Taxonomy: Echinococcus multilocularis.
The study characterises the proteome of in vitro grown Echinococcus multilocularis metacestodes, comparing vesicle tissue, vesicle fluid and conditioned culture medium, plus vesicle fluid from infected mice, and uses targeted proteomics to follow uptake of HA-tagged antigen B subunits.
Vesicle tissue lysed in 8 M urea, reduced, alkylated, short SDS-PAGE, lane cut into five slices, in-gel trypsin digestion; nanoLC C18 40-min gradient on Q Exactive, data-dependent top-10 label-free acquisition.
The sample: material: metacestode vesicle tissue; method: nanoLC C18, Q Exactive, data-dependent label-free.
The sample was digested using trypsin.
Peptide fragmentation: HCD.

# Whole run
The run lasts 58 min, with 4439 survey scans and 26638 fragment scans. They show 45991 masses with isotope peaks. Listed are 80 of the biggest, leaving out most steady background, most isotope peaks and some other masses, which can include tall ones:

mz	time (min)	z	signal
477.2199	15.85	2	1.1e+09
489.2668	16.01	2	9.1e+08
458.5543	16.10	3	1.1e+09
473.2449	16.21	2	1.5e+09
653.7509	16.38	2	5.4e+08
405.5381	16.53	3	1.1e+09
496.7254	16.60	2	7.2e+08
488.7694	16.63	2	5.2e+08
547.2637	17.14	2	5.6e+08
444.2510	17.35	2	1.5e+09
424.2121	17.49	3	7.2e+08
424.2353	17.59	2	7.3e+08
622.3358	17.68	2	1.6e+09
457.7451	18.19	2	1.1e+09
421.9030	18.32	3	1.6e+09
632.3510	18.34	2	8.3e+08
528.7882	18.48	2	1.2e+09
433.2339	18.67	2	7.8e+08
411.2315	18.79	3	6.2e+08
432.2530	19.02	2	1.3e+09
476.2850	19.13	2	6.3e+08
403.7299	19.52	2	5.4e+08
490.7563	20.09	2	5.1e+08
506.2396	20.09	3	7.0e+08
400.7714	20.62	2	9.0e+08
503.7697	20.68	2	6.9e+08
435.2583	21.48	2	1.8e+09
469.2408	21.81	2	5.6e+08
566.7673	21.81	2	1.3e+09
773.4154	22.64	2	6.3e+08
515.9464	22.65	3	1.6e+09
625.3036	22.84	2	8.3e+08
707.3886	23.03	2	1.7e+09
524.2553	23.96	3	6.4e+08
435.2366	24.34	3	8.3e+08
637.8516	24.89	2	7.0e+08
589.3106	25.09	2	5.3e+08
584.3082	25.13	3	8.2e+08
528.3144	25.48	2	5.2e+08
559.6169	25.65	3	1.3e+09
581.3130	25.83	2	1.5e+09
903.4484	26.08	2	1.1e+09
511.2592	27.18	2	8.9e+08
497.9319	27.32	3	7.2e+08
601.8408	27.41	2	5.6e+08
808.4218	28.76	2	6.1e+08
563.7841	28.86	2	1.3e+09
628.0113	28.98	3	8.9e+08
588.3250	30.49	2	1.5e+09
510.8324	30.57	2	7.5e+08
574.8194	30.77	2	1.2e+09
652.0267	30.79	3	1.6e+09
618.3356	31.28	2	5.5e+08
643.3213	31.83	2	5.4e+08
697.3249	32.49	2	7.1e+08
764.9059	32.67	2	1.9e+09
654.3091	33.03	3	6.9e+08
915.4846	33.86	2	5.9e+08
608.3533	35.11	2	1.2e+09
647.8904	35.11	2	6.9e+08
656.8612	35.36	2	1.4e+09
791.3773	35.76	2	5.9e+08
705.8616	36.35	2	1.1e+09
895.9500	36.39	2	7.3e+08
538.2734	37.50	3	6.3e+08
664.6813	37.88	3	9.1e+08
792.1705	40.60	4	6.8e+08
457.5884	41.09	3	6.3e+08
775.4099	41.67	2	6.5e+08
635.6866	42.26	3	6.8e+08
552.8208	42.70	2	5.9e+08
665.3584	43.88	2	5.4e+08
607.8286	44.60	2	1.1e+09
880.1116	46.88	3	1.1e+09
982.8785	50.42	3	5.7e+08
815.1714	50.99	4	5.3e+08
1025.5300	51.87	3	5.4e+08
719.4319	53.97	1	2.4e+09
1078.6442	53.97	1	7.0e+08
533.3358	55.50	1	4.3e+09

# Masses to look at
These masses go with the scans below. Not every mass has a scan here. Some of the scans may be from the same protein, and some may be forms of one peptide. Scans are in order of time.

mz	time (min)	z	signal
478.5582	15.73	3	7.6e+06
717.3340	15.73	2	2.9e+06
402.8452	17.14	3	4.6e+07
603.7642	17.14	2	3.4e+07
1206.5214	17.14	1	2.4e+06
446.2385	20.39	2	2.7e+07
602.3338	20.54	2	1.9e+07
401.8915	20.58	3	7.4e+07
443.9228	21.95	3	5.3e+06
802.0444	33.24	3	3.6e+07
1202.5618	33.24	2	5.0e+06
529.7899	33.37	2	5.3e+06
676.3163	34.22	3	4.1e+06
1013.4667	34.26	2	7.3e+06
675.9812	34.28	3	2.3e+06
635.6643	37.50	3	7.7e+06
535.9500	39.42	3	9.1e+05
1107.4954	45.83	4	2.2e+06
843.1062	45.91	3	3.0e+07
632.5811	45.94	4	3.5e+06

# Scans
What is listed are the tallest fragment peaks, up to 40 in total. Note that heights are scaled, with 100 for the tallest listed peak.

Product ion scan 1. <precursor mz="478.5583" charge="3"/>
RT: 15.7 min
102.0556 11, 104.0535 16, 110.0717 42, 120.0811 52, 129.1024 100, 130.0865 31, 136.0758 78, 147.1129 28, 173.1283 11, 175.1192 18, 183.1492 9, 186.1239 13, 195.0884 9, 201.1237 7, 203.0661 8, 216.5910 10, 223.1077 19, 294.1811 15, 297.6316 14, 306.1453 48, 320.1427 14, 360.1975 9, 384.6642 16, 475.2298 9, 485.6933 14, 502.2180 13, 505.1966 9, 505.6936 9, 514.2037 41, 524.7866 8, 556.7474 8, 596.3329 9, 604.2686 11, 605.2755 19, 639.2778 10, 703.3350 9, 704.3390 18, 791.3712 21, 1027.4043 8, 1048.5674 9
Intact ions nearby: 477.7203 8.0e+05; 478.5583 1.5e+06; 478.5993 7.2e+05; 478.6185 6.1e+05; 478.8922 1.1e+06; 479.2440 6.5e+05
First choice: ARC(+57.02)NHESDGIFK (prob. 99%)
From: Dihydrolipoyl dehydrogenase (EmuJ_000870200, A0A068Y997)
Interpreted peaks: 129.1024 -> y1-H2O, 120.0811 -> immonium F, 110.0717 -> immonium H, 514.2037 -> b9²⁺, 130.0865 -> y1-NH3, 147.1129 -> y1, 384.6642 -> b6²⁺, 294.1811 -> y2, 320.1427 -> b5²⁺, 485.6933 -> b8²⁺, 502.2180 -> b4, 102.0556 -> immonium E, 639.2778 -> b5, 505.6936 -> b9-NH3²⁺, 505.1966 -> b9-H2O²⁺, 1027.4043 -> b9

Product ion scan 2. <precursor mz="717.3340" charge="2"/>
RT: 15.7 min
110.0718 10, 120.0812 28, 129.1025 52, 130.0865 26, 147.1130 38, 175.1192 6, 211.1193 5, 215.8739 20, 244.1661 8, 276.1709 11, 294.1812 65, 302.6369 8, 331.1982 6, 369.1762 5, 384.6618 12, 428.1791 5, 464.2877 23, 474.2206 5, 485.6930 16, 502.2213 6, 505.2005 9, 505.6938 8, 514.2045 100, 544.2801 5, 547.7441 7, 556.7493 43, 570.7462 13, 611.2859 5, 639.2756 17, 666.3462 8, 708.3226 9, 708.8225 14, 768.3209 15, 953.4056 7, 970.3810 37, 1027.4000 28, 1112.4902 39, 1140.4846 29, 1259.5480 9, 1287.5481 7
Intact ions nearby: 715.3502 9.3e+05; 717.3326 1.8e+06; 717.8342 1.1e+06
The same neutral mass as scan 1, in a different charge state and at about the same time. Shared peaks include scan 1's b4, b5, b6²⁺, b8²⁺, b9, b9²⁺, y1 and y2.
First choice: ARC(+57.02)NHESDGIFK (prob. 99%)
From: Dihydrolipoyl dehydrogenase (EmuJ_000870200, A0A068Y997)
Interpreted peaks: 514.2045 -> b9²⁺, 294.1812 -> y2, 129.1025 -> y1-H2O, 1112.4902 -> a10, 147.1130 -> y1, 970.3810 -> b8, 1140.4846 -> b10, 120.0812 -> immonium F, 1027.4000 -> b9, 130.0865 -> y1-NH3, 464.2877 -> y4, 639.2756 -> b5, 485.6930 -> b8²⁺, 768.3209 -> b6, 708.8225 -> prec-NH3²⁺, 570.7462 -> b10²⁺, 384.6618 -> b6²⁺, 276.1709 -> y2-H2O, 110.0718 -> immonium H, 708.3226 -> prec-H2O²⁺, 505.2005 -> b9-H2O²⁺, 505.6938 -> b9-NH3²⁺, 666.3462 -> y6, 1287.5481 -> b11, 502.2213 -> b4, 428.1791 -> b7²⁺, 611.2859 -> a5, 211.1193 -> b2-NH3, 474.2206 -> a4

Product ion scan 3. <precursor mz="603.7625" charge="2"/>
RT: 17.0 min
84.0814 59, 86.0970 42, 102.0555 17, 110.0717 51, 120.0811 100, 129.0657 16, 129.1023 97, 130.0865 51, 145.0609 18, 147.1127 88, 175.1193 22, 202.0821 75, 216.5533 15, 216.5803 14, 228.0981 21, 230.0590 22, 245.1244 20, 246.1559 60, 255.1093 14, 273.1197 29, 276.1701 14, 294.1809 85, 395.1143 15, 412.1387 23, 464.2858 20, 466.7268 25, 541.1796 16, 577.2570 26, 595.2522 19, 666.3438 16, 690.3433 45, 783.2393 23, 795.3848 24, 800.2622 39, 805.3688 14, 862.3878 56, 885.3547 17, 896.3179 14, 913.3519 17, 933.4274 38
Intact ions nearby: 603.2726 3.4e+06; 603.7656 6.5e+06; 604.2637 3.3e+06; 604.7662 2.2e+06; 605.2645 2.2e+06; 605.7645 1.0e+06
Against scan 1, the neutral mass is about 227.14 Da lighter. The peaks in common include scan 1's y1 and y2. Moved by the same mass: scan 1's b5 to 412.1387 (b3 here), b9 to 800.2622 (b7 here).
First choice: C(+57.02)NHESDGIFK (prob. 99%)
From: Dihydrolipoyl dehydrogenase (EmuJ_000870200, A0A068Y997)
Interpreted peaks: 120.0811 -> immonium F, 129.1023 -> y1-H2O, 147.1127 -> y1, 294.1809 -> y2, 84.0814 -> immonium K-NH3, 130.0865 -> y1-NH3, 110.0717 -> immonium H, 86.0970 -> immonium L/I, 800.2622 -> b7, 466.7268 -> y8²⁺, 795.3848 -> y7, 412.1387 -> b3, 783.2393 -> b7-NH3, 464.2858 -> y4, 595.2522 -> prec-NH3²⁺, 102.0555 -> immonium E, 913.3519 -> b8, 885.3547 -> a8, 541.1796 -> b4, 666.3438 -> y6, 395.1143 -> b3-NH3, 276.1701 -> y2-H2O, 896.3179 -> b8-NH3
Looks chimeric with: SGGAAGDLSEDAR, charge 2, m/z 603.27; its peaks: 145.0609 -> b2, 175.1193 -> y1, 202.0821 -> b3, 246.1559 -> y2, 273.1197 -> b4, 577.2570 -> y5, 690.3433 -> y6, 805.3688 -> y7, 862.3878 -> y8, 933.4274 -> y9

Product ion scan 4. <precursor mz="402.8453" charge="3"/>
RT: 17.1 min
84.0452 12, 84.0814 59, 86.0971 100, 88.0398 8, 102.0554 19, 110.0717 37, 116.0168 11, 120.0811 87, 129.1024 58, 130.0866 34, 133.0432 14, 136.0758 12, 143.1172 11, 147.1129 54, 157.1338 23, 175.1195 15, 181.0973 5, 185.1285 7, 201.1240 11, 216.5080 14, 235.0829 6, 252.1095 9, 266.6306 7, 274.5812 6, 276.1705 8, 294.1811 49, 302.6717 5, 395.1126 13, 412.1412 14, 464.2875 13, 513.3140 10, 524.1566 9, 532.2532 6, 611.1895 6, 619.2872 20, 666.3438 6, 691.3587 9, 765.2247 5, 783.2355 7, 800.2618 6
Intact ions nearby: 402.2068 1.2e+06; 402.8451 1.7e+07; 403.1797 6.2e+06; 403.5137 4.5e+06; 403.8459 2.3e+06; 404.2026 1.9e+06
The same neutral mass as scan 3, in a different charge state and at about the same time. Shared peaks include scan 3's b3, b7, y1, y2, y4 and y6.
First choice: C(+57.02)NHESDGIFK (prob. 99%)
From: Dihydrolipoyl dehydrogenase (EmuJ_000870200, A0A068Y997)
Interpreted peaks: 86.0971 -> immonium L/I, 120.0811 -> immonium F, 84.0814 -> immonium K-NH3, 129.1024 -> y1-H2O, 147.1129 -> y1, 294.1811 -> y2, 110.0717 -> immonium H, 130.0866 -> y1-NH3, 102.0554 -> immonium E, 133.0432 -> a1, 412.1412 -> b3, 395.1126 -> b3-NH3, 464.2875 -> y4, 84.0452 -> immonium E-H2O, 252.1095 -> int. NH, 524.1566 -> b4-NH3, 88.0398 -> immonium D, 276.1705 -> y2-H2O, 783.2355 -> b7-NH3, 800.2618 -> b7, 611.1895 -> b5-NH3, 666.3438 -> y6

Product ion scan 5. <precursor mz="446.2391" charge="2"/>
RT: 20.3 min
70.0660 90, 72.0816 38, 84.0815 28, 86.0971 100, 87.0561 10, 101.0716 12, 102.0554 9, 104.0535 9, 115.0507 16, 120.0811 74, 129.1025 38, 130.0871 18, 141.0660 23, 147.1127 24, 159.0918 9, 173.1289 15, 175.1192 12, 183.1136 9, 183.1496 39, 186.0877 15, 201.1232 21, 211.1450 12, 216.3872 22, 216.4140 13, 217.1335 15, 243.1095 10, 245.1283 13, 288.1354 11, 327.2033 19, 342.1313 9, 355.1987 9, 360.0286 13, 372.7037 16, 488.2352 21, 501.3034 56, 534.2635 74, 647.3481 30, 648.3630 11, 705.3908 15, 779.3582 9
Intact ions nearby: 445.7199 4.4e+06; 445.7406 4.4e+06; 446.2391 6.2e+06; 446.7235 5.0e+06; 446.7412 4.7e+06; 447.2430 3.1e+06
First choice: FPISANSR (prob. 95%)
From: Dihydrolipoyl dehydrogenase (EmuJ_000870200, A0A068Y997)
Interpreted peaks: 86.0971 -> immonium L/I, 70.0660 -> immonium P, 534.2635 -> y5, 120.0811 -> immonium F, 183.1496 -> int. PI-CO, 647.3481 -> y6, 201.1232 -> int. IS, 372.7037 -> y7²⁺, 217.1335 -> a2, 173.1289 -> int. IS-CO, 186.0877 -> int. AN, 245.1283 -> b2, 211.1450 -> int. PI, 175.1192 -> y1, 87.0561 -> immonium N, 183.1136 -> int. IS-H2O

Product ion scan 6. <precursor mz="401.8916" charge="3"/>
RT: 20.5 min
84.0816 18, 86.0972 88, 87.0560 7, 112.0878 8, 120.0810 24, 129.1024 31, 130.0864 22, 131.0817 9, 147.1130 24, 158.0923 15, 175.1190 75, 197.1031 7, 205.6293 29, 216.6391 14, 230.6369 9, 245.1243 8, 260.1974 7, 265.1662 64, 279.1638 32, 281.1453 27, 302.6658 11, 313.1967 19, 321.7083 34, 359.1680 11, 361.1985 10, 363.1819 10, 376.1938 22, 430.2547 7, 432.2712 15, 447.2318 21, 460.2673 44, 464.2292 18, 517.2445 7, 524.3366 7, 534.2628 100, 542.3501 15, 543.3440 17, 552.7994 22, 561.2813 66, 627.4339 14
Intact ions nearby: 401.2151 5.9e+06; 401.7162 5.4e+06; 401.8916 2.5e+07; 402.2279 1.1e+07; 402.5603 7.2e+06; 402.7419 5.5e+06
First choice: VGRFPISANSR (prob. 99%)
From: Dihydrolipoyl dehydrogenase (EmuJ_000870200, A0A068Y997)
Interpreted peaks: 534.2628 -> y5, 86.0972 -> immonium L/I, 175.1190 -> y1, 460.2673 -> b4, 279.1638 -> b5²⁺, 129.1024 -> a2, 120.0810 -> immonium F, 376.1938 -> y3, 552.7994 -> y10²⁺, 447.2318 -> y4, 313.1967 -> b3, 432.2712 -> a4, 158.0923 -> y1-NH3, 359.1680 -> y3-NH3, 361.1985 -> int. GRF, 230.6369 -> b4²⁺, 245.1243 -> y2-NH3, 112.0878 -> immonium R-NH3, 87.0560 -> immonium N

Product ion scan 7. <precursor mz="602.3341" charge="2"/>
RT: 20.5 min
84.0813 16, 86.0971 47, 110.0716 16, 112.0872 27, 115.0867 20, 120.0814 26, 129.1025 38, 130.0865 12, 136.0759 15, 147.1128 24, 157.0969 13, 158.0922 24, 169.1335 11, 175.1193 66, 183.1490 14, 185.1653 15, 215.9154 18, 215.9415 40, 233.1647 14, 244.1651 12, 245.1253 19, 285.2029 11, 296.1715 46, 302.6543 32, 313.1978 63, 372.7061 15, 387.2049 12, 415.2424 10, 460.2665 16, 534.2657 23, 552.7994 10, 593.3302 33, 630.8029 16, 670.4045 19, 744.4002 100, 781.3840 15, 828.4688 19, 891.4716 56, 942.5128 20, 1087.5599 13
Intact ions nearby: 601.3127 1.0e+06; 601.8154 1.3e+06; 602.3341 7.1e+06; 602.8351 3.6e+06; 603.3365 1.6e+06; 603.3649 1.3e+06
Same neutral mass as scan 6, in a different charge state and at about the same time. Shared peaks include that scan's b3, b4, y1, y5 and y10²⁺.
First choice: VGRFPISANSR (prob. 99%)
From: Dihydrolipoyl dehydrogenase (EmuJ_000870200, A0A068Y997)
Interpreted peaks: 744.4002 -> y7, 175.1193 -> y1, 313.1978 -> b3, 891.4716 -> y8, 86.0971 -> immonium L/I, 296.1715 -> b3-NH3, 129.1025 -> a2, 593.3302 -> prec-H2O²⁺, 112.0872 -> immonium R-NH3, 120.0814 -> immonium F, 158.0922 -> y1-NH3, 534.2657 -> y5, 942.5128 -> b9, 670.4045 -> b6, 245.1253 -> y2-NH3, 828.4688 -> b8, 460.2665 -> b4, 372.7061 -> y7²⁺, 1087.5599 -> y10-NH3, 157.0969 -> b2, 285.2029 -> a3, 552.7994 -> y10²⁺

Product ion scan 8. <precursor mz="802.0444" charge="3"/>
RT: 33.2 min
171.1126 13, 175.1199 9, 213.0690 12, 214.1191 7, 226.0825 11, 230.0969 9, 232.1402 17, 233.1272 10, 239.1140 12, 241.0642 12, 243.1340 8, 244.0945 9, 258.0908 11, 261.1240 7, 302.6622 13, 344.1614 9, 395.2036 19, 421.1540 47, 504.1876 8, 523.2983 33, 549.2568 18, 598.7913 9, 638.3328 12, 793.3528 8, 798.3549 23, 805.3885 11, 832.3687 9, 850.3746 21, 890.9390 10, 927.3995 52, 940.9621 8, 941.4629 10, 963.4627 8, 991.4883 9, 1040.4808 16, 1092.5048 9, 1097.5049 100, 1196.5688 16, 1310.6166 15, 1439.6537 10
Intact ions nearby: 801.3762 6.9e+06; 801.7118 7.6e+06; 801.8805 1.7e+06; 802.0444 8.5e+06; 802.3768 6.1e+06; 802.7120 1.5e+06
First choice: C(+57.02)PYTTGLGLENVGIEC(+57.02)DKYGR via the M+2 peak (prob. 98%)
From: Dihydrolipoyl dehydrogenase (EmuJ_000870200, A0A068Y997)
Interpreted peaks: 1097.5049 -> y9, 927.3995 -> y7, 421.1540 -> b3, 523.2983 -> y4, 798.3549 -> y6, 850.3746 -> b8, 395.2036 -> y3, 549.2568 -> y9²⁺, 232.1402 -> y2, 1196.5688 -> y10, 1040.4808 -> y8, 1310.6166 -> y11, 171.1126 -> int. GL, 638.3328 -> y5, 226.0825 -> int. EN-H2O, 805.3885 -> y14²⁺, 258.0908 -> b2, 233.1272 -> int. PY-CO, 941.4629 -> y17²⁺ M+1, 1439.6537 -> y12, 991.4883 -> y18²⁺, 244.0945 -> int. EN, 598.7913 -> y10²⁺, 230.0969 -> a2, 175.1199 -> y1, 1092.5048 -> b10, 832.3687 -> b8-H2O, 504.1876 -> b4-H2O, 963.4627 -> b9, 940.9621 -> y17²⁺, 243.1340 -> int. LE, 793.3528 -> b7, 261.1240 -> int. PY, 214.1191 -> int. NV

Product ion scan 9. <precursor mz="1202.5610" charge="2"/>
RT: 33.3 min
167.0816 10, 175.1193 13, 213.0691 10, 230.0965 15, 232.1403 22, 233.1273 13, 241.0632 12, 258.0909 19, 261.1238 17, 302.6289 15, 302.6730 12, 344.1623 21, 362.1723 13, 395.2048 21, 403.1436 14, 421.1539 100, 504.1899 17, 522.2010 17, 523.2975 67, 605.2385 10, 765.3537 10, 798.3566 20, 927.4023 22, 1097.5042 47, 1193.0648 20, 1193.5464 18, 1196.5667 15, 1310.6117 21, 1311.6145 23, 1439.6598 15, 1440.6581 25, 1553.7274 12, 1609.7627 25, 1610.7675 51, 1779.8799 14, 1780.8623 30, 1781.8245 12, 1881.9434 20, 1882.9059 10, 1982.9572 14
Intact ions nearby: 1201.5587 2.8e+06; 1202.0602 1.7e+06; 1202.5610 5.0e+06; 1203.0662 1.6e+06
First choice: C(+57.02)PYTTGLGLENVGIEC(+57.02)DKYGR via the M+2 peak (prob. 85%); or C(+57.02)PYTTGLGLEN(+0.98)VGIEC(+57.02)DKYGR via the M+1 peak (prob. 10%)
Either deamidation, or the instrument picked a heavier isotope.
From: Dihydrolipoyl dehydrogenase (EmuJ_000870200, A0A068Y997)
Interpreted peaks, taking the likeliest candidate: 421.1539 -> b3, 523.2975 -> y4, 1610.7675 -> y14 M+1, 1097.5042 -> y9, 1609.7627 -> y14, 1440.6581 -> y12 M+1, 1311.6145 -> y11 M+1, 927.4023 -> y7, 232.1403 -> y2, 344.1623 -> int. PYT-H2O, 1310.6117 -> y11, 395.2048 -> y3, 798.3566 -> y6, 258.0909 -> b2, 522.2010 -> b4, 261.1238 -> int. PY, 504.1899 -> b4-H2O, 230.0965 -> a2, 1196.5667 -> y10, 1439.6598 -> y12, 403.1436 -> b3-H2O, 1779.8799 -> y16, 175.1193 -> y1, 362.1723 -> int. PYT, 233.1273 -> int. PY-CO, 605.2385 -> b5-H2O

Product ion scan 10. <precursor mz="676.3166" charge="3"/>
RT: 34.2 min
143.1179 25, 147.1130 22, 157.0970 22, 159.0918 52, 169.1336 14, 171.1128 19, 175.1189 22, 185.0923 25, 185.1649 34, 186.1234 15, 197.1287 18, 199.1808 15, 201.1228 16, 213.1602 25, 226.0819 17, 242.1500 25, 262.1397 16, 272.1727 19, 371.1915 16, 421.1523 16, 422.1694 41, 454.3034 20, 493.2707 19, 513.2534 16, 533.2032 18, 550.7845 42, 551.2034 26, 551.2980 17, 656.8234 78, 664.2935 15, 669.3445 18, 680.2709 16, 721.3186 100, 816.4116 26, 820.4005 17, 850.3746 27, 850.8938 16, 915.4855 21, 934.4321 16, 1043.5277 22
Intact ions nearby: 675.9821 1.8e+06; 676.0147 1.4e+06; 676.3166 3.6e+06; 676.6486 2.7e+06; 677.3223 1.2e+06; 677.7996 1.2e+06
First choice: C(+57.02)PYTTGLGLENVGIEC(+57.02)DK via the M+1 peak (prob. 99%)
From: Dihydrolipoyl dehydrogenase (EmuJ_000870200, A0A068Y997)
Interpreted peaks: 721.3186 -> y6, 422.1694 -> y3, 850.3746 -> b8, 147.1130 -> y1, 533.2032 -> y4-H2O, 262.1397 -> y2, 934.4321 -> y8, 421.1523 -> b3, 680.2709 -> b6, 664.2935 -> y5

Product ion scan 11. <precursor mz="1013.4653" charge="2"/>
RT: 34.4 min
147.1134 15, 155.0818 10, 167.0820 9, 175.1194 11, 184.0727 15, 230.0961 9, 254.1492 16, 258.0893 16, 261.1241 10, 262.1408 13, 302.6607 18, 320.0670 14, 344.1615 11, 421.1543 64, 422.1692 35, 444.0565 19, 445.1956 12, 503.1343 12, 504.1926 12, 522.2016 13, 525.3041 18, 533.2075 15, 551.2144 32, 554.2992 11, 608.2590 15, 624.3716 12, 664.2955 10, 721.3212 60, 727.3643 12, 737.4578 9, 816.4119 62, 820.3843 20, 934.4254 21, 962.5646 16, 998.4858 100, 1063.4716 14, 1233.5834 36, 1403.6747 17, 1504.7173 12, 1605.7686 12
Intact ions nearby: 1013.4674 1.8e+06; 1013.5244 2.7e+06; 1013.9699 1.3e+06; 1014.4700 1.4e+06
First choice: C(+57.02)PYTTGLGLENVGIEC(+57.02)DK (prob. 99%)
From: Dihydrolipoyl dehydrogenase (EmuJ_000870200, A0A068Y997)
Interpreted peaks: 421.1543 -> b3, 721.3212 -> y6, 1233.5834 -> y11, 422.1692 -> y3, 551.2144 -> y4, 934.4254 -> y8, 820.3843 -> y7, 1403.6747 -> y13, 258.0893 -> b2, 533.2075 -> y4-H2O, 147.1134 -> y1, 1063.4716 -> y9, 522.2016 -> b4, 262.1408 -> y2, 504.1926 -> b4-H2O, 1504.7173 -> y14, 1605.7686 -> y15, 664.2955 -> y5, 261.1241 -> int. PY, 230.0961 -> a2

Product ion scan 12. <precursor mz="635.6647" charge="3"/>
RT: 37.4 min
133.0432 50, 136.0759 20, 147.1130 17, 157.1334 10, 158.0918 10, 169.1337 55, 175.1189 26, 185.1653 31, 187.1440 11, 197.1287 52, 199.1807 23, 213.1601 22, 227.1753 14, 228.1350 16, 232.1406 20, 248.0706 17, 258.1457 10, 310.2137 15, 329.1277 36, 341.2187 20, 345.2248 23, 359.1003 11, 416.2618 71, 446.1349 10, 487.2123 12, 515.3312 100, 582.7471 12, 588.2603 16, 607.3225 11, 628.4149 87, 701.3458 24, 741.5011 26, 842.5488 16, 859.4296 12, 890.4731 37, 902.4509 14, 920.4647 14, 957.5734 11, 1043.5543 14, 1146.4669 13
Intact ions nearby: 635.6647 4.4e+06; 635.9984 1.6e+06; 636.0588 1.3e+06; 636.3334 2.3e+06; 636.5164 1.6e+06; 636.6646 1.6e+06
First choice: DGKADTISC(+57.02)DTLLVAIGR (prob. 99%)
From: Dihydrolipoyl dehydrogenase (EmuJ_000870200, A0A068Y997)
Interpreted peaks: 515.3312 -> y5, 628.4149 -> y6, 416.2618 -> y4, 133.0432 -> immonium C(cam), 185.1653 -> int. LV-CO, 175.1189 -> y1, 741.5011 -> y7, 701.3458 -> b7, 345.2248 -> y3, 199.1807 -> int. LL-CO, 213.1601 -> int. LV, 341.2187 -> int. VAIG, 232.1406 -> y2, 248.0706 -> int. SC(+57.02), 588.2603 -> b6, 842.5488 -> y8, 227.1753 -> int. LL, 1146.4669 -> b11-H2O, 582.7471 -> b11²⁺, 487.2123 -> b5, 957.5734 -> y9, 158.0918 -> y1-NH3

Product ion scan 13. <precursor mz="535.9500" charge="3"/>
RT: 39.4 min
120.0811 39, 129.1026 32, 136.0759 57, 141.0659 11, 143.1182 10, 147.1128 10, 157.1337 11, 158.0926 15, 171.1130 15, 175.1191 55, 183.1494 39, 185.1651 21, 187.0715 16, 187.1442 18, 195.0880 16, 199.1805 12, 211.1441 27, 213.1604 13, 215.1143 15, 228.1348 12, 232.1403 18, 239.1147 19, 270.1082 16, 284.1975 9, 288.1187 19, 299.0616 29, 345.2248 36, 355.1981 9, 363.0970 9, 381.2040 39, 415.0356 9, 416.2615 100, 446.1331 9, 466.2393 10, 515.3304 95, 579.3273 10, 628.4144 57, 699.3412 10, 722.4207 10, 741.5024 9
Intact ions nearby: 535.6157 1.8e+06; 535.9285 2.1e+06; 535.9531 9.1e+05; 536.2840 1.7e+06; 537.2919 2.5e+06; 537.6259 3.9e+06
First choice: ADTISC(+57.02)DTLLVAIGR via the M+1 peak (prob. 99%)
From: Dihydrolipoyl dehydrogenase (EmuJ_000870200, A0A068Y997)
Interpreted peaks: 416.2615 -> y4, 515.3304 -> y5, 628.4144 -> y6, 175.1191 -> y1, 345.2248 -> y3, 185.1651 -> int. LV-CO, 288.1187 -> b3, 232.1403 -> y2, 270.1082 -> b3-H2O, 187.0715 -> b2, 171.1130 -> int. VA, 215.1143 -> y2-NH3, 158.0926 -> y1-NH3, 213.1604 -> int. LV, 143.1182 -> int. VA-CO, 284.1975 -> int. LVA, 741.5024 -> y7, 363.0970 -> int. SC(+57.02)D

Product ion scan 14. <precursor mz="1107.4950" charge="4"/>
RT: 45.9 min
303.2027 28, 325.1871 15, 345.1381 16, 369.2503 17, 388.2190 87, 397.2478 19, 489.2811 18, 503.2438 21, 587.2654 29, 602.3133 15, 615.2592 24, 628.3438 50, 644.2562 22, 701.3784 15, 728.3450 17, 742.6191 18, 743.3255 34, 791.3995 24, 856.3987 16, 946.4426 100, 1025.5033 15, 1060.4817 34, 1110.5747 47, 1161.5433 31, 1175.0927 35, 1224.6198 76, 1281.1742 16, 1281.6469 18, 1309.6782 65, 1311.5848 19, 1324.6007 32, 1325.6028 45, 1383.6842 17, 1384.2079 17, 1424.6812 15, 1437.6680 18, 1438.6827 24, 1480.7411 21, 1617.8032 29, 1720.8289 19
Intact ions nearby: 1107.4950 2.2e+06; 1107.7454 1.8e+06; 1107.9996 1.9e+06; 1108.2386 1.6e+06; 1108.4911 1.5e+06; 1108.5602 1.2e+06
First choice: AEDEGILC(+57.02)VEGMC(+57.02)GGNVHIDYNC(+57.02)IPSVIYTNPEC(+57.02)AWVGK (prob. 90%)
From: Dihydrolipoyl dehydrogenase (EmuJ_000870200, A0A068Y997)
Interpreted peaks: 946.4426 -> y8, 1325.6028 -> y11 M+1, 1060.4817 -> y9, 1324.6007 -> y11, 1161.5433 -> y10, 587.2654 -> a6, 303.2027 -> y3, 615.2592 -> b6, 1438.6827 -> y12 M+1, 1720.8289 -> y15, 1437.6680 -> y12, 489.2811 -> y4, 728.3450 -> b7

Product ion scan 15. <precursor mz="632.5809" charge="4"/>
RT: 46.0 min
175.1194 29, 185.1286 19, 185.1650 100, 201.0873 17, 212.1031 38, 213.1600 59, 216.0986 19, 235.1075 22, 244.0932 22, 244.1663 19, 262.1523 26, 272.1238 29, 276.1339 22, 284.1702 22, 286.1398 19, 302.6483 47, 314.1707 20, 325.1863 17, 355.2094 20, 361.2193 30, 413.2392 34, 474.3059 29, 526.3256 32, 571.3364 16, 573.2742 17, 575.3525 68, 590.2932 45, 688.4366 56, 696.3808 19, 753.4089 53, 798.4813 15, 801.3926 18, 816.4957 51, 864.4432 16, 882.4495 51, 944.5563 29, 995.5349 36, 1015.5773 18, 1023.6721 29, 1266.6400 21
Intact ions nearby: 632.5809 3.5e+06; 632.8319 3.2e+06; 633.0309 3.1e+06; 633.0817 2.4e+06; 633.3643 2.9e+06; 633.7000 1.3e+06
First choice: FQTNVPNIYAIGDVIEGPMLAHK (prob. 90%)
From: Dihydrolipoyl dehydrogenase (EmuJ_000870200, A0A068Y997)
Interpreted peaks: 753.4089 -> y7, 882.4495 -> y8, 590.2932 -> b5, 995.5349 -> y9, 272.1238 -> int. GDV, 276.1339 -> b2, 284.1702 -> y2, 1266.6400 -> y12, 355.2094 -> y3, 286.1398 -> int. IGD, 696.3808 -> y6, 801.3926 -> b7, 325.1863 -> int. PNI, 573.2742 -> b5-NH3, 864.4432 -> y8-H2O
Looks chimeric with: IVEALIDQAQQLTLVSR, charge 3, m/z 633.03; its peaks: 175.1194 -> y1, 213.1600 -> b2, 262.1523 -> y2, 361.2193 -> y3, 413.2392 -> b4, 474.3059 -> y4, 526.3256 -> b5, 575.3525 -> y5, 688.4366 -> y6, 816.4957 -> y7, 944.5563 -> y8

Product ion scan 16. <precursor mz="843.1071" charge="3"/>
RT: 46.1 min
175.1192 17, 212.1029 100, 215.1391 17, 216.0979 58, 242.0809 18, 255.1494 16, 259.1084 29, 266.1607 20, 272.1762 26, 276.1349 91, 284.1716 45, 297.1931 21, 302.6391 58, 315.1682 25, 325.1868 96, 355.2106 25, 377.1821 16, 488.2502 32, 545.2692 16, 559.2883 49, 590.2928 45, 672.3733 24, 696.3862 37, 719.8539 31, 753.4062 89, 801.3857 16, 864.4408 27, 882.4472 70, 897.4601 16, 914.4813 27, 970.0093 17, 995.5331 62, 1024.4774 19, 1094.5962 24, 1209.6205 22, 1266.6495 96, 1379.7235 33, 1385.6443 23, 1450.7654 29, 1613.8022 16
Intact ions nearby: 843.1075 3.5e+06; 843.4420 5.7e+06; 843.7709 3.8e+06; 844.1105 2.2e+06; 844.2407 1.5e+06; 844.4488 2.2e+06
The same neutral mass as scan 15, at another charge and at about the same time. Recurring here: that scan's b7, y2, y3, y6, y7, y8, y9 and y12.
First choice: FQTNVPNIYAIGDVIEGPMLAHK (prob. 99%)
From: Dihydrolipoyl dehydrogenase (EmuJ_000870200, A0A068Y997)
Interpreted peaks: 212.1029 -> int. PN, 1266.6495 -> y12, 325.1868 -> int. PNI, 276.1349 -> b2, 753.4062 -> y7, 882.4472 -> y8, 995.5331 -> y9, 216.0979 -> int. TN, 559.2883 -> int. PNIYA, 284.1716 -> y2, 590.2928 -> b5, 696.3862 -> y6, 1379.7235 -> y13, 488.2502 -> int. PNIY, 259.1084 -> b2-NH3, 1450.7654 -> y14, 864.4408 -> y8-H2O, 914.4813 -> b8, 355.2106 -> y3, 315.1682 -> int. TNV, 672.3733 -> int. PNIYAI, 1094.5962 -> y10, 1209.6205 -> y11, 266.1607 -> y2-H2O, 897.4601 -> b8-NH3, 801.3857 -> b7, 377.1821 -> b3

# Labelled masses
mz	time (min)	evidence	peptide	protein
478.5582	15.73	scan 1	ARC(+57.02)NHESDGIFK	Dihydrolipoyl dehydrogenase (A0A068Y997)
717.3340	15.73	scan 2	ARC(+57.02)NHESDGIFK	Dihydrolipoyl dehydrogenase (A0A068Y997)
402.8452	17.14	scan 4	C(+57.02)NHESDGIFK	Dihydrolipoyl dehydrogenase (A0A068Y997)
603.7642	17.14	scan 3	C(+57.02)NHESDGIFK	Dihydrolipoyl dehydrogenase (A0A068Y997)
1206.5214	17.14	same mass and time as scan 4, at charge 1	C(+57.02)NHESDGIFK	Dihydrolipoyl dehydrogenase (A0A068Y997)
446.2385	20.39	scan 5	FPISANSR	Dihydrolipoyl dehydrogenase (A0A068Y997)
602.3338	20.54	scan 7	VGRFPISANSR	Dihydrolipoyl dehydrogenase (A0A068Y997)
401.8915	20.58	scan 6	VGRFPISANSR	Dihydrolipoyl dehydrogenase (A0A068Y997)
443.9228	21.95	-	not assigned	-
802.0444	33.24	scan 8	C(+57.02)PYTTGLGLENVGIEC(+57.02)DKYGR via the M+2 peak	Dihydrolipoyl dehydrogenase (A0A068Y997)
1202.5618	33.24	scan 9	C(+57.02)PYTTGLGLENVGIEC(+57.02)DKYGR via the M+2 peak	Dihydrolipoyl dehydrogenase (A0A068Y997)
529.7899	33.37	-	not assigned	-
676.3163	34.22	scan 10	C(+57.02)PYTTGLGLENVGIEC(+57.02)DK via the M+1 peak	Dihydrolipoyl dehydrogenase (A0A068Y997)
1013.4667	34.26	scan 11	C(+57.02)PYTTGLGLENVGIEC(+57.02)DK	Dihydrolipoyl dehydrogenase (A0A068Y997)
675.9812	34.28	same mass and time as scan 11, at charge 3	C(+57.02)PYTTGLGLENVGIEC(+57.02)DK	Dihydrolipoyl dehydrogenase (A0A068Y997)
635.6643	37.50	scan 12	DGKADTISC(+57.02)DTLLVAIGR	Dihydrolipoyl dehydrogenase (A0A068Y997)
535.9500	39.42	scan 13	ADTISC(+57.02)DTLLVAIGR via the M+1 peak	Dihydrolipoyl dehydrogenase (A0A068Y997)
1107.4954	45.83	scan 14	AEDEGILC(+57.02)VEGMC(+57.02)GGNVHIDYNC(+57.02)IPSVIYTNPEC(+57.02)AWVGK	Dihydrolipoyl dehydrogenase (A0A068Y997)
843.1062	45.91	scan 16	FQTNVPNIYAIGDVIEGPMLAHK	Dihydrolipoyl dehydrogenase (A0A068Y997)
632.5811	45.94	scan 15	FQTNVPNIYAIGDVIEGPMLAHK	Dihydrolipoyl dehydrogenase (A0A068Y997)

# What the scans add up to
- Scans 1, 2, 3, 4, 5, 6, 7, 8, 9, 10, 11, 12, 13, 14, 15 and 16: 10 peptides of Dihydrolipoyl dehydrogenase (EmuJ_000870200, A0A068Y997). These scans cover residues 283-321, 328-389 and 403-425 of its 494 residues.